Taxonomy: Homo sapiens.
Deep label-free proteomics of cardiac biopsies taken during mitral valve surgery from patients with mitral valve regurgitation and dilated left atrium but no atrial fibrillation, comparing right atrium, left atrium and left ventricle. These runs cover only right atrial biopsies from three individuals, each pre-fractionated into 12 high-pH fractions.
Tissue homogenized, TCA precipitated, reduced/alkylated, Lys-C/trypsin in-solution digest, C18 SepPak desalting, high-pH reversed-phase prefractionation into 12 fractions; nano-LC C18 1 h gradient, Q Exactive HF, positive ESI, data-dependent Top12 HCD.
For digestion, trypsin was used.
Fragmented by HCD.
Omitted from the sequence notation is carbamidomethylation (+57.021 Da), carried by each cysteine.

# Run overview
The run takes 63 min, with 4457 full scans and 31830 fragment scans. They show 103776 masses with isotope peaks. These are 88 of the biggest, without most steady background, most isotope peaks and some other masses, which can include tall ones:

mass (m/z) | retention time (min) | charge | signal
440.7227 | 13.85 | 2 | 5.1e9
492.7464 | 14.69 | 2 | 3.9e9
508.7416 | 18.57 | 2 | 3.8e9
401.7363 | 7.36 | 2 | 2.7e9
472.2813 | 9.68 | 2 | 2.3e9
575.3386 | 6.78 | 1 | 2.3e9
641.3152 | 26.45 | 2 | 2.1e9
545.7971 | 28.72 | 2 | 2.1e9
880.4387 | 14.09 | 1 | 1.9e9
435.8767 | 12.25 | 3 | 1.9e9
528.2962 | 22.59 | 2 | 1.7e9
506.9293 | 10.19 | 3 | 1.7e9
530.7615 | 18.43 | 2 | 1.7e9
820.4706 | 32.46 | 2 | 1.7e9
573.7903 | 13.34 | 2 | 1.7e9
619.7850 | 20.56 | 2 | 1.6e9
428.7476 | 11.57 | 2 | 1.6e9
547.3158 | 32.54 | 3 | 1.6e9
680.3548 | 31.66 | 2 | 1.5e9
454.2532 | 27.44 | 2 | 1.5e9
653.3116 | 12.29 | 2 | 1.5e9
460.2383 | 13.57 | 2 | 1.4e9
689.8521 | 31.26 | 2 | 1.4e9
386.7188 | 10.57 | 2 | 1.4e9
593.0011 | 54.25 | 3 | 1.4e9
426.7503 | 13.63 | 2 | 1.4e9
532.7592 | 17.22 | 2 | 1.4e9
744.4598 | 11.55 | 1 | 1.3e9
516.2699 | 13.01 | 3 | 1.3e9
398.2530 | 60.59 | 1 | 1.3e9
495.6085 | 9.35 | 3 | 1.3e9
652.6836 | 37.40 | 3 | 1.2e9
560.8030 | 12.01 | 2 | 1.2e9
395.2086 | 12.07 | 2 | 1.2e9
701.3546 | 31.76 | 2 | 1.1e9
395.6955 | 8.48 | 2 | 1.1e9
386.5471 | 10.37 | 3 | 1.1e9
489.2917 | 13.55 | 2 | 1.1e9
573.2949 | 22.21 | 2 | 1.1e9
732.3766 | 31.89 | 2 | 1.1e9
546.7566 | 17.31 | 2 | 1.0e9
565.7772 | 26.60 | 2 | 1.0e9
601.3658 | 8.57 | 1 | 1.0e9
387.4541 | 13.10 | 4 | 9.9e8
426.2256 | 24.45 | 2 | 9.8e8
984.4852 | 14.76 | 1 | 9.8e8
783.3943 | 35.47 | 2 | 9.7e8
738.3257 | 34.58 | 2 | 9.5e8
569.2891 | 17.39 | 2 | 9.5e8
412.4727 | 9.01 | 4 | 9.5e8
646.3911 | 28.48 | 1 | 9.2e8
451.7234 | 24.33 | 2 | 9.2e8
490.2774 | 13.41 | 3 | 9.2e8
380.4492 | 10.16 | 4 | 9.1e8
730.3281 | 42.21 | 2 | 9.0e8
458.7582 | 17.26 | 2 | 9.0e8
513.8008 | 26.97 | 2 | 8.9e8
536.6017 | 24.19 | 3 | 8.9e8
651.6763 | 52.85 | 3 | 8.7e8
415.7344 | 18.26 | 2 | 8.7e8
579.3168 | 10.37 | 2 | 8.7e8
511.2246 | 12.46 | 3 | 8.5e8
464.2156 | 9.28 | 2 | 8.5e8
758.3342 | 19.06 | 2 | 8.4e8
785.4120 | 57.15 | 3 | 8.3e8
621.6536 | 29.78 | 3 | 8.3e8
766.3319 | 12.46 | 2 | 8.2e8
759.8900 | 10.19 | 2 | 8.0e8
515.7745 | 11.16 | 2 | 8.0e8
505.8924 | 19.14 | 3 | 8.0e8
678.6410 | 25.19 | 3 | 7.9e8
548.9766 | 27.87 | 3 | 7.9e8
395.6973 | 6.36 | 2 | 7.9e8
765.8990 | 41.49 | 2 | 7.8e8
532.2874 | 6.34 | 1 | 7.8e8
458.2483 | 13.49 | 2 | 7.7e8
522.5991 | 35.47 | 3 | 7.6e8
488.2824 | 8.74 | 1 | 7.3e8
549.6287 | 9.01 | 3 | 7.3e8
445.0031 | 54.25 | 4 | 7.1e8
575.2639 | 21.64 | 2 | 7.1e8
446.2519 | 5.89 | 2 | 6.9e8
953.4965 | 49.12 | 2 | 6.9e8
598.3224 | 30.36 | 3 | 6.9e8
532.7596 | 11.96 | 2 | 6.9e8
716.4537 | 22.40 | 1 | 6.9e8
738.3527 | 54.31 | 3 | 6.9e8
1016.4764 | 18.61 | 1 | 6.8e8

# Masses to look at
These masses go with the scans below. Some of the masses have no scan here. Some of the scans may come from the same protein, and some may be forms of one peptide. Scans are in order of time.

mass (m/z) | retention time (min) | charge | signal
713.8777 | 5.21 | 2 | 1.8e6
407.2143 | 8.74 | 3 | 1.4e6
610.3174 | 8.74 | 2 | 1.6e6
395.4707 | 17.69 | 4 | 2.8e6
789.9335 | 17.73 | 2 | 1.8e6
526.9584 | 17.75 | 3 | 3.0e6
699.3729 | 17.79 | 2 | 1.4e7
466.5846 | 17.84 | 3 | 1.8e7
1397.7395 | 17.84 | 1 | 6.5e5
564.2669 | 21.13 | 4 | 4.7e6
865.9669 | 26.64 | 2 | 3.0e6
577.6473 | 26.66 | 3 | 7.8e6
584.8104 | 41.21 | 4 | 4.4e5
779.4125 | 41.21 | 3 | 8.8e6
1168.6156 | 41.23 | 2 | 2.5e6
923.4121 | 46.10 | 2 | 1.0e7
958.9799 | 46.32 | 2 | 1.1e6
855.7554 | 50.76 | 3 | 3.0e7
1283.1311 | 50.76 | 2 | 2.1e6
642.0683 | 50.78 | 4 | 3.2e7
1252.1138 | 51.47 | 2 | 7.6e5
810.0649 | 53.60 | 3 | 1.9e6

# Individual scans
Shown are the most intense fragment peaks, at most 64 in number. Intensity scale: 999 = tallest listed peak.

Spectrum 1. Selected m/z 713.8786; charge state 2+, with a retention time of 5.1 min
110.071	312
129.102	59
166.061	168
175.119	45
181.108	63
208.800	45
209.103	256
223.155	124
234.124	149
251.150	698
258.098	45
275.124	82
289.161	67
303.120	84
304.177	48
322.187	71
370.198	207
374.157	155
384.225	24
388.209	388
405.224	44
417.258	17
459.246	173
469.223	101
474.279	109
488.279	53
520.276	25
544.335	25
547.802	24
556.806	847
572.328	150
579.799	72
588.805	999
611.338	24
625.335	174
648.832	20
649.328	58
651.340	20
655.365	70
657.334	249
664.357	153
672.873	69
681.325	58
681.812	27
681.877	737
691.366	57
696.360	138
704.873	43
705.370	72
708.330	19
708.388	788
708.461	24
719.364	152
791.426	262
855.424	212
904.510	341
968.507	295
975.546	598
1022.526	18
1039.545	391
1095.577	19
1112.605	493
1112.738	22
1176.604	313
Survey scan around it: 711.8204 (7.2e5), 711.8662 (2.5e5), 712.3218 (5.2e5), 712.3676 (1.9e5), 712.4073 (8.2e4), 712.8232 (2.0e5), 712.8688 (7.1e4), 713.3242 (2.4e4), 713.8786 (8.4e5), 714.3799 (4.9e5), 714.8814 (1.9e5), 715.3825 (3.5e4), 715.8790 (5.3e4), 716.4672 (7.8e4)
Candidates, best first:
  LHHALM(+15.99)PHGKGGR (confidence 0.99)
Annotated peaks:
mz,ion
110.071,immonium H
175.119,y1
181.108,int HA-CO
209.103,int HA
223.155,a2
251.150,b2
275.124,int HH
289.161,y3
322.187,int HAL
370.198,b3-H2O
388.209,b3
417.258,y4
459.246,b4
469.223,int HALM(+15.99)
474.279,y5
488.279,y10-CH4SO++
520.276,y10++
544.335,a5
556.806,y11-CH4SO++
572.328,b5
588.805,y11++
611.338,y6
625.335,y12-CH4SO++
655.365,b6-CH4SO
657.334,y12++
681.877,precursor-CH4SO++
691.366,y7-NH3
704.873,precursor-H2O++
705.370,precursor-NH3++
708.388,y7
719.364,b6
791.426,y8-CH4SO
855.424,y8
904.510,y9-CH4SO
968.507,y9
975.546,y10-CH4SO
1022.526,y10-NH3
1039.545,y10
1112.605,y11-CH4SO
1176.604,y11

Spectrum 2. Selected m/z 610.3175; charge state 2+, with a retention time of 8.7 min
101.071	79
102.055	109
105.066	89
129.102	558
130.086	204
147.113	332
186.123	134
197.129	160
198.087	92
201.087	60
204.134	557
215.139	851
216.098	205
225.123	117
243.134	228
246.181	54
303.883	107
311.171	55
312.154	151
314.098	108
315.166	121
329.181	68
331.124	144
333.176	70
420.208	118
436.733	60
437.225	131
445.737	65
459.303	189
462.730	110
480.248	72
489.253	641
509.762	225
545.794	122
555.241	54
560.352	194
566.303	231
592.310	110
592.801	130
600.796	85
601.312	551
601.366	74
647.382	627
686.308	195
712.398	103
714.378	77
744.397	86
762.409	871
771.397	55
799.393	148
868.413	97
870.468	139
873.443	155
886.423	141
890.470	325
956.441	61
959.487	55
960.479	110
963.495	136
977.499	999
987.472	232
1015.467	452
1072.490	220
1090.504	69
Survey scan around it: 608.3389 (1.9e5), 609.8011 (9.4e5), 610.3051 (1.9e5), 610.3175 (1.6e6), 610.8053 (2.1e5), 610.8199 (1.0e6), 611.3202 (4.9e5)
Candidates, best first:
  ELSQDSTGRVK (confidence 0.99)
Annotated peaks:
mz,ion
101.071,immonium Q
102.055,a1
129.102,y1-H2O
130.086,y1-NH3
147.113,y1
198.087,int SQ-H2O
215.139,a2
216.098,int SQ
225.123,b2-H2O
243.134,b2
246.181,y2
311.171,int LSQ-H2O
312.154,b3-H2O
329.181,int LSQ
331.124,int SQD
436.733,y8-H2O++
437.225,y8-NH3++
445.737,y8++
459.303,y4
480.248,y9-H2O++
489.253,y9++
545.794,y10++
555.241,b5-H2O
560.352,y5
601.312,precursor-H2O++
647.382,y6
744.397,y7-H2O
762.409,y7
873.443,y8-NH3
890.470,y8
956.441,b9-H2O
959.487,y9-H2O
960.479,y9-NH3
977.499,y9
Likely interfering peptide: AEERAELSEGK/2 at m/z 609.80, with b2 201.087, y2 204.134, y3 333.176, y4 420.208, b6 686.308, b7 799.393, b8 886.423, b9 1015.467, b10 1072.490

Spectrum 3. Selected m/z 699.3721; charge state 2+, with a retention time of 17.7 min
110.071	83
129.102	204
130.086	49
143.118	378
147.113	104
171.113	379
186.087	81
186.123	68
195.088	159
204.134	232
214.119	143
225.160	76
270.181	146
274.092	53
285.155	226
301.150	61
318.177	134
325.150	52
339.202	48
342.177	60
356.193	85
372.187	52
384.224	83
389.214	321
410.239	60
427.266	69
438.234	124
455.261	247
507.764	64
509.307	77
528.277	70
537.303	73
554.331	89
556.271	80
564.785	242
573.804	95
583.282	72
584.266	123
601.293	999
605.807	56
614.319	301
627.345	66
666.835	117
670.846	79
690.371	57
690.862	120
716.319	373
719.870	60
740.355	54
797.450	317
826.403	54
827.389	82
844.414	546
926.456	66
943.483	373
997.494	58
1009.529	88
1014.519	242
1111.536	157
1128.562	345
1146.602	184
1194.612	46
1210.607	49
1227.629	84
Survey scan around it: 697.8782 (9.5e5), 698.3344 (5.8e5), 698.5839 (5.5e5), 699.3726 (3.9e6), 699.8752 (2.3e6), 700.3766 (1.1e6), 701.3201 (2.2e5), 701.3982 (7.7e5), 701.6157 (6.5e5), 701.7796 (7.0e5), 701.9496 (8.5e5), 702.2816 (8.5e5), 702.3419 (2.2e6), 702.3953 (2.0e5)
Candidates, best first:
  GIVNAVKDPDANGK (confidence 0.99)
Annotated peaks:
mz,ion
129.102,y1-H2O
130.086,y1-NH3
143.118,a2
147.113,y1
171.113,b2
186.087,int NA
186.123,y2-H2O
204.134,y2
214.119,int VN
270.181,b3
285.155,int VNA
301.150,y3-NH3
318.177,y3
372.187,y4-NH3
384.224,b4
389.214,y4
427.266,a5
438.234,b5-NH3
455.261,b5
507.764,y10++
537.303,b6-NH3
554.331,b6
556.271,y11-NH3++
564.785,y11++
583.282,y6-H2O
584.266,y6-NH3
601.293,y6
605.807,y12-NH3++
614.319,y12++
690.371,precursor-H2O++
690.862,precursor-NH3++
716.319,y7
797.450,b8
826.403,y8-H2O
827.389,y8-NH3
844.414,y8
926.456,y9-NH3
943.483,y9
997.494,y10-NH3
1009.529,b10
1014.519,y10
1111.536,y11-NH3
1128.562,y11
1194.612,b12
1210.607,y12-NH3
1227.629,y12

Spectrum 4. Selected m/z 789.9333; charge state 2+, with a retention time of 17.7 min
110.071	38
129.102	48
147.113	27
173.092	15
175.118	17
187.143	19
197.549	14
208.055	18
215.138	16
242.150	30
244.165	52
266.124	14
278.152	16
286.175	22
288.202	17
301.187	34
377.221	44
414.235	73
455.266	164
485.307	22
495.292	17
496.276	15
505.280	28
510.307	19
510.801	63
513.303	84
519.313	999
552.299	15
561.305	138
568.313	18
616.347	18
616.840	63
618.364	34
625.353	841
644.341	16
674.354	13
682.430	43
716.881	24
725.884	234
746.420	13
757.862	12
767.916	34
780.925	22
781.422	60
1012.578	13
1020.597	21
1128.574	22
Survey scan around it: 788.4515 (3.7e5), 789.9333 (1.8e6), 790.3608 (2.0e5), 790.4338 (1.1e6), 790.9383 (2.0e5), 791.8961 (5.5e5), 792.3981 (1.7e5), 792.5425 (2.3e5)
Candidates, best first:
  TLDPDPAIRRPAEK (confidence 0.90)
Annotated peaks:
mz,ion
129.102,y1-H2O
147.113,y1
187.143,a2
215.138,b2
510.307,y9-H2O++
510.801,y9-NH3++
519.313,y9++
568.313,b10++
616.347,y11-H2O++
616.840,b11++
625.353,y11++
674.354,y12-NH3++
716.881,b13++
780.925,precursor-H2O++
781.422,precursor-NH3++
1020.597,y9-NH3

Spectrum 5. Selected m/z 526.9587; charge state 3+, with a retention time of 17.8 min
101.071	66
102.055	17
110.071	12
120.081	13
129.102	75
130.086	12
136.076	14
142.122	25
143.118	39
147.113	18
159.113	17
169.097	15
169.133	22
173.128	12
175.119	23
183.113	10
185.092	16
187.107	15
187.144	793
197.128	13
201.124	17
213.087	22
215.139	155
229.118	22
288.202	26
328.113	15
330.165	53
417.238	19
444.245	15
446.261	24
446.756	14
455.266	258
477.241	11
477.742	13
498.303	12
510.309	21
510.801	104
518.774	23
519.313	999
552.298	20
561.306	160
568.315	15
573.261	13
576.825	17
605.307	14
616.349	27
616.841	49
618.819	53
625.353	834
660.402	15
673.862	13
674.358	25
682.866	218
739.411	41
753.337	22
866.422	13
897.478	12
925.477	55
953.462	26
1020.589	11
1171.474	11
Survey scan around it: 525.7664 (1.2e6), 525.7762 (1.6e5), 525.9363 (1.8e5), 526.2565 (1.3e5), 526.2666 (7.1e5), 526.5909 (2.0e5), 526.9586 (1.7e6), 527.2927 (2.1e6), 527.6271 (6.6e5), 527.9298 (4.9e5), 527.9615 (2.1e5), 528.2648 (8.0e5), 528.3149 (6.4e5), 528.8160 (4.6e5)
The same neutral mass as scan 4, in a different charge state and at about the same time. Shared peaks include scan 4's b2, b10++, b11++, y1, y9++ and y11++.
Candidates, best first:
  TLDPDPAIRRPAEK (confidence 0.99)
Annotated peaks:
mz,ion
102.055,immonium E
129.102,y1-H2O
130.086,y1-NH3
147.113,y1
169.097,int PA
185.092,int DP-CO
187.144,a2
197.128,b2-H2O
201.124,int LD-CO
213.087,int DP
215.139,b2
229.118,int LD
328.113,int DPD
330.165,b3
417.238,y11+++
444.245,y4
510.309,y9-H2O++
510.801,y9-NH3++
519.313,y9++
568.315,b10++
576.825,y10++
616.349,y11-H2O++
616.841,b11++
625.353,y11++
673.862,y12-H2O++
674.358,y12-NH3++
682.866,y12++
739.411,y13++
1020.589,y9-NH3

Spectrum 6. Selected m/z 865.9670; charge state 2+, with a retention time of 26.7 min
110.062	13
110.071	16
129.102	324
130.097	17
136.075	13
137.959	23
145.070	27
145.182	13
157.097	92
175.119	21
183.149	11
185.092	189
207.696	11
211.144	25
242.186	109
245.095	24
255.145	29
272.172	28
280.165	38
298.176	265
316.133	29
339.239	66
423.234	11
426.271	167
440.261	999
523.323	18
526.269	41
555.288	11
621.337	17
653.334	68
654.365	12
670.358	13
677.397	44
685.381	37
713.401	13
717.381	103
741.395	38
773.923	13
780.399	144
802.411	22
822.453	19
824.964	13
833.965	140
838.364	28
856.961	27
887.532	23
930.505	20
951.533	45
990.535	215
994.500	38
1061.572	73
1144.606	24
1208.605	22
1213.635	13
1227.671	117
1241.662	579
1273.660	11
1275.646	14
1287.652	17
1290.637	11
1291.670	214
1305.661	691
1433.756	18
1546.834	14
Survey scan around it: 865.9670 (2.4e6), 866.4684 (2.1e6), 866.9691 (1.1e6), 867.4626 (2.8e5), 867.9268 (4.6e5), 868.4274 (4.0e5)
Candidates, best first:
  SPLKPM(+15.99)APIPQDPAPR (confidence 0.99)
Annotated peaks:
mz,ion
157.097,a2
175.119,y1
183.149,int PL-CO
185.092,b2
211.144,int PL
242.186,int LK
245.095,int PM(+15.99)
255.145,y2-NH3
272.172,y2
280.165,b3-H2O
298.176,b3
316.133,int PM(+15.99)A
339.239,int PLK
423.234,y4-NH3
426.271,b4
440.261,y4
523.323,b5
526.269,int PM(+15.99)API
555.288,y5
621.337,y12-CH4SO++
653.334,y12++
654.365,int PLKPM(+15.99)A
670.358,b6
677.397,b7-CH4SO
685.381,y13-CH4SO++
713.401,a7
717.381,y13++
741.395,b7
773.923,y14++
780.399,y7
822.453,y15++
833.965,precursor-CH4SO++
856.961,precursor-H2O++
887.532,b9-CH4SO
951.533,b9
990.535,y9
1061.572,y10
1144.606,y11-CH4SO
1208.605,y11
1227.671,b12-CH4SO
1241.662,y12-CH4SO
1273.660,b12-H2O
1287.652,y12-H2O
1291.670,b12
1305.661,y12
1433.756,y13
1546.834,y14

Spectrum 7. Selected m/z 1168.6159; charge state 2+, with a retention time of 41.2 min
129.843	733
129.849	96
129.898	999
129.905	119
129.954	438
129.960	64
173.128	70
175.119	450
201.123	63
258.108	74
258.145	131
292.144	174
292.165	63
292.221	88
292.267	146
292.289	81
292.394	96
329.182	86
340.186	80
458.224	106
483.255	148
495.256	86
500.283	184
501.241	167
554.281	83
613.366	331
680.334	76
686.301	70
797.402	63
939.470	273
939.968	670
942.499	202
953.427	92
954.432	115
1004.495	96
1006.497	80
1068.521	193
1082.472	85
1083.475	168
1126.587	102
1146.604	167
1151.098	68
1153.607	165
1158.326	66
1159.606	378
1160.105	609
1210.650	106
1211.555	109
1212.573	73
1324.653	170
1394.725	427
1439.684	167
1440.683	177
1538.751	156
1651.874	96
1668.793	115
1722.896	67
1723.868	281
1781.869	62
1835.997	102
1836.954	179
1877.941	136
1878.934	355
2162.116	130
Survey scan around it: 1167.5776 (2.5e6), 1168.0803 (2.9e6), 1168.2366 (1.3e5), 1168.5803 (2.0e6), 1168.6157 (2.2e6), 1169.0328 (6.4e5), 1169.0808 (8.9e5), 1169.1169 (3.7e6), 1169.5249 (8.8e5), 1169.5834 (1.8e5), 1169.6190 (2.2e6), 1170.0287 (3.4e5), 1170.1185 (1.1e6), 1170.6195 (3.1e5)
Candidates, best first:
  SRQELASGLPSPAATQELPVER (confidence 0.90)
Annotated peaks:
mz,ion
175.119,y1
340.186,int ELP
483.255,y4-NH3
500.283,y4
501.241,b4
613.366,y5
942.499,b9
1126.587,b11
1159.606,precursor-H2O++
1160.105,precursor-NH3++
1210.650,y11
1394.725,y13
1651.874,y16
1722.896,y17
1723.868,b17
1835.997,y18
1836.954,b18
2162.116,b21
Likely interfering peptide: SLGAEPLEVDLKESGEGQGGYAK/2 at m/z 1167.58, with b2 201.123, b3 258.145, b4 329.182, b5 458.224, y5 495.256, y7 680.334, b8 797.402, y10 953.427, y11 1082.472

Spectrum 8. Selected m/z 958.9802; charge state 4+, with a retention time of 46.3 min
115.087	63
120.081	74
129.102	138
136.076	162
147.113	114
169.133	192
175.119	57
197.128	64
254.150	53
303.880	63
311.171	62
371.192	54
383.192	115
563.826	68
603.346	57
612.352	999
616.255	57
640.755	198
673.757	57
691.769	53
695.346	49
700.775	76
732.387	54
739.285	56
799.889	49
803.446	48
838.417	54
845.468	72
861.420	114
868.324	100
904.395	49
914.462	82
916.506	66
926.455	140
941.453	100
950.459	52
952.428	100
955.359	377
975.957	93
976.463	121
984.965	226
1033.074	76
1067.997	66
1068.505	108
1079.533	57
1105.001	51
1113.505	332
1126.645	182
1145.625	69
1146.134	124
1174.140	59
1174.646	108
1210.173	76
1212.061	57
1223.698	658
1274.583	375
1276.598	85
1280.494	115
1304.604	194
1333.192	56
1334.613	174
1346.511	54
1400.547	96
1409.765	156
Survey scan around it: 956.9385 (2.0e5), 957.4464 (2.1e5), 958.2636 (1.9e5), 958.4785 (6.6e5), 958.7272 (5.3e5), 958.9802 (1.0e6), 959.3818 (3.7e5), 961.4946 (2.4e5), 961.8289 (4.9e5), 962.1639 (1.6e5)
Candidates, best first:
  GAEDSGVKAVSSADPRAPGESPCPVGEPPLALENAASLK at M+2 (confidence 0.90)
Annotated peaks:
mz,ion
129.102,y1-H2O
147.113,y1
169.133,int PV-CO
197.128,int PV
254.150,int PVG
383.192,int PVGE
563.826,y11++
603.346,y6
612.352,y12++
616.255,b7
732.387,y7
799.889,b17++
803.446,y16++
845.468,y8
914.462,b10
916.506,y9
926.455,y37++++
941.453,b20++
975.957,b21-H2O++
976.463,b21-NH3++
984.965,b21++
1105.001,b23-NH3++
1113.505,b23++
1126.645,y11
1223.698,y12
1274.583,b14
1304.604,b27++
1409.765,y14

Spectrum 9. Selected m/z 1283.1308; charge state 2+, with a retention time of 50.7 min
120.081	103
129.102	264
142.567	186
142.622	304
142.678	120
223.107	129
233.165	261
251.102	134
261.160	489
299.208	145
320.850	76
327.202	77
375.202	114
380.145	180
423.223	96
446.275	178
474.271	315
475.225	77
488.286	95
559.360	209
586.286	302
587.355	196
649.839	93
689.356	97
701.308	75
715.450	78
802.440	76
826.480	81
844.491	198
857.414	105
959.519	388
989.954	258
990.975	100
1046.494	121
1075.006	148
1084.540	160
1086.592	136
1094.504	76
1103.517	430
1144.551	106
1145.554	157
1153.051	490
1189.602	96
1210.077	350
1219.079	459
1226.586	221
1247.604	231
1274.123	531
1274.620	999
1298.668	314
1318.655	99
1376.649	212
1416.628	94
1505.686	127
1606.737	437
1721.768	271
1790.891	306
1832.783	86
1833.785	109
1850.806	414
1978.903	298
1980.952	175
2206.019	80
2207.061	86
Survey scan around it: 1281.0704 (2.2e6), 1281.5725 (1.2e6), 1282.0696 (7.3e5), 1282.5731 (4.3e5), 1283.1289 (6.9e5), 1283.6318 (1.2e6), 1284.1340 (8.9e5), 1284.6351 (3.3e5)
Candidates, best first:
  IFVGGIKEDTEEYNLRDYFEK (confidence 0.99)
Annotated peaks:
mz,ion
120.081,immonium F
129.102,y1-H2O
233.165,a2
261.160,b2
299.208,int GIK
327.202,int VGGI
423.223,y3
446.275,a5
474.271,b5
559.360,a6
586.286,y4
587.355,b6
701.308,y5
715.450,b7
826.480,b8-H2O
844.491,b8
857.414,y6
959.519,b9
989.954,y15++
1046.494,y16++
1075.006,y17++
1084.540,y8
1094.504,y18-H2O++
1103.517,y18++
1145.554,b19++
1153.051,y19++
1189.602,b11
1210.077,b20++
1226.586,y20++
1247.604,y9
1274.123,precursor-H2O++
1274.620,precursor-NH3++
1318.655,b12
1376.649,y10
1505.686,y11
1606.737,y12
1721.768,y13
1832.783,y14-H2O
1833.785,y14-NH3
1850.806,y14
1978.903,y15
2206.019,y18

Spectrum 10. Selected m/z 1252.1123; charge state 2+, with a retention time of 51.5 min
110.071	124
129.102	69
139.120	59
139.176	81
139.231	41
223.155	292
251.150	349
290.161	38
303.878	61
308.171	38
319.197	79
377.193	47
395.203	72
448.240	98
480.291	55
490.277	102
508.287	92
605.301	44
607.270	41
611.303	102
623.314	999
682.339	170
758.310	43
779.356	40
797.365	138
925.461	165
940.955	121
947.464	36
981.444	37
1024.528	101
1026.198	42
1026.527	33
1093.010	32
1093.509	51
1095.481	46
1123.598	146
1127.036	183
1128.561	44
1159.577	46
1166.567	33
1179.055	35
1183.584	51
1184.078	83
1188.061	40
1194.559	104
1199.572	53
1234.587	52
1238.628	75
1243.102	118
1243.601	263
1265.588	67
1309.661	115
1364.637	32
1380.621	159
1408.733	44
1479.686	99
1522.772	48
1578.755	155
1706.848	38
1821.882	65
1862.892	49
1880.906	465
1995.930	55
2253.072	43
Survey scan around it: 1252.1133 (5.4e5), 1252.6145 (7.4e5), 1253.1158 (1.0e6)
Candidates, best first:
  HIGSIDPTCNVADVVKDAYETAK (confidence 0.99)
Annotated peaks:
mz,ion
110.071,immonium H
129.102,y1-H2O
223.155,a2
251.150,b2
290.161,b3-H2O
308.171,b3
319.197,y3
377.193,b4-H2O
395.203,b4
448.240,y4
480.291,a5
490.277,b5-H2O
508.287,b5
605.301,b6-H2O
611.303,y5
623.314,b6
682.339,y6
779.356,y7-H2O
797.365,y7
925.461,y8
940.955,y17++
981.444,b9
1024.528,y9
1093.010,b20++
1093.509,b20++ isotope
1095.481,b10
1123.598,y10
1127.036,y21++
1166.567,a11
1179.055,b22++
1183.584,y22++
1184.078,y22++ isotope
1194.559,b11
1238.628,y11
1243.102,precursor-H2O++
1243.601,precursor-NH3++
1265.588,b12
1309.661,y12
1380.621,b13
1408.733,y13
1479.686,b14
1522.772,y14
1578.755,b15
1706.848,b16
1821.882,b17
1862.892,y17-H2O
1880.906,y17
1995.930,y18
2253.072,y21

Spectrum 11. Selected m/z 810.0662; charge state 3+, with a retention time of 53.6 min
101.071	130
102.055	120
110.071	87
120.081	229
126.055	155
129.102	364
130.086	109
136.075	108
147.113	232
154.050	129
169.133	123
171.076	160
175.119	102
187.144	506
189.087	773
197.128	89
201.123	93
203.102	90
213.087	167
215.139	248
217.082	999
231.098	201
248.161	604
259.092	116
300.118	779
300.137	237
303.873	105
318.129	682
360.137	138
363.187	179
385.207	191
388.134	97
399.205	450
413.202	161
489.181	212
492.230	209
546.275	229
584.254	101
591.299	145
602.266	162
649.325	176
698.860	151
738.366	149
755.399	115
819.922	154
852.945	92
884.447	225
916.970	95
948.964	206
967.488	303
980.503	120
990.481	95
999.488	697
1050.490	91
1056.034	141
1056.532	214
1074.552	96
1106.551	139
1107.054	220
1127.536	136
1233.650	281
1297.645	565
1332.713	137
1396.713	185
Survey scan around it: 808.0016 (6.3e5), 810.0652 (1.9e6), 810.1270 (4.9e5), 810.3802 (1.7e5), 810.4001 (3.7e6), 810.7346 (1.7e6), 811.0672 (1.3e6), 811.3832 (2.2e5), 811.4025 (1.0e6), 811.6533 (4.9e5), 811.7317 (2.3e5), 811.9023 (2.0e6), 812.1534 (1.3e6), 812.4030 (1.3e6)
Candidates, best first:
  SETITEEELVGLM(+15.99)NKFVEDTK (confidence 0.99)
Annotated peaks:
mz,ion
102.055,immonium E
120.081,immonium F
129.102,y1-H2O
130.086,y1-NH3
147.113,y1
187.144,int TI-CO
189.087,a2
197.128,int TI-H2O
203.102,int ET-CO
213.087,int ET-H2O
215.139,int TI
217.082,b2
231.098,int ET
248.161,y2
259.092,int EE
300.118,b3-H2O
318.129,b3
360.137,int TEE
363.187,y3
388.134,int EEE
413.202,b4-H2O
489.181,int TEEE
492.230,y4
591.299,y5
649.325,y11++
698.860,y12++
738.366,y6
755.399,y13++
819.922,y14++
884.447,y15++
916.970,y16-CH4SO++
948.964,y16++
967.488,y17-CH4SO++
980.503,y8
990.481,y17-H2O++
999.488,y17++
1056.034,y18++
1056.532,y18++ isotope
1074.552,y19-CH4SO++
1106.551,y19++
1107.054,y19++ isotope
1127.536,y9
1233.650,y11-CH4SO
1297.645,y11
1332.713,y12-CH4SO
1396.713,y12

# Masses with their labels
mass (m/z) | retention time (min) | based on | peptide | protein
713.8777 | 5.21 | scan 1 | LHHALM(+15.99)PHGKGGR | NDUFA9
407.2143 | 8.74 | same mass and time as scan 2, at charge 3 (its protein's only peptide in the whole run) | ELSQDSTGRVK | SMS (rests on one peptide)
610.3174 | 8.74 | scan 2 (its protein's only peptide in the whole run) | ELSQDSTGRVK | SMS (rests on one peptide)
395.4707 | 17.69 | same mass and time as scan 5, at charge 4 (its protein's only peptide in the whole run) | TLDPDPAIRRPAEK | CSE1L (rests on one peptide)
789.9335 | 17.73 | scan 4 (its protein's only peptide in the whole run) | TLDPDPAIRRPAEK | CSE1L (rests on one peptide)
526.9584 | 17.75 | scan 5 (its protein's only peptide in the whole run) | TLDPDPAIRRPAEK | CSE1L (rests on one peptide)
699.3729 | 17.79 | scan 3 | GIVNAVKDPDANGK | NDUFA9
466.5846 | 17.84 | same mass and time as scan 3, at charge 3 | GIVNAVKDPDANGK | NDUFA9
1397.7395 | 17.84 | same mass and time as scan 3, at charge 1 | GIVNAVKDPDANGK | NDUFA9
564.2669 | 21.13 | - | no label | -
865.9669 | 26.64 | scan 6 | SPLKPM(+15.99)APIPQDPAPR | TACC2
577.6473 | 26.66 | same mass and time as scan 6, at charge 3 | SPLKPM(+15.99)APIPQDPAPR | TACC2
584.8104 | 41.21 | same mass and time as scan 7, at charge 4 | SRQELASGLPSPAATQELPVER | TACC2
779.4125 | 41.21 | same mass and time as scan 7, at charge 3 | SRQELASGLPSPAATQELPVER | TACC2
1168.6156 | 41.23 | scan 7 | SRQELASGLPSPAATQELPVER | TACC2
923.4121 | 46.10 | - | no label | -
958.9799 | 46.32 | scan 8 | GAEDSGVKAVSSADPRAPGESPCPVGEPPLALENAASLK at M+2 | TACC2
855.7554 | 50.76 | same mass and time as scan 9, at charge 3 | IFVGGIKEDTEEYNLRDYFEK | HNRNPA3
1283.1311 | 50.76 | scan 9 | IFVGGIKEDTEEYNLRDYFEK | HNRNPA3
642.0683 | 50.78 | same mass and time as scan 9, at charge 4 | IFVGGIKEDTEEYNLRDYFEK | HNRNPA3
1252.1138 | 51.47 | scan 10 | HIGSIDPTCNVADVVKDAYETAK | PDK3
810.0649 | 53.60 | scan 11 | SETITEEELVGLM(+15.99)NKFVEDTK | CBR1

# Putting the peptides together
- Scans 1 and 3: 2 peptides of NADH dehydrogenase [ubiquinone] 1 alpha subcomplex subunit 9, mitochondrial (NDUFA9, Q16795). These scans cover residues 36-48 and 248-261 of its 377 residues.
- Scans 6, 7 and 8: 3 peptides of Transforming acidic coiled-coil-containing protein 2 (TACC2, O95359). These scans cover residues 269-284, 1247-1285 and 1552-1573 of its 2948 residues.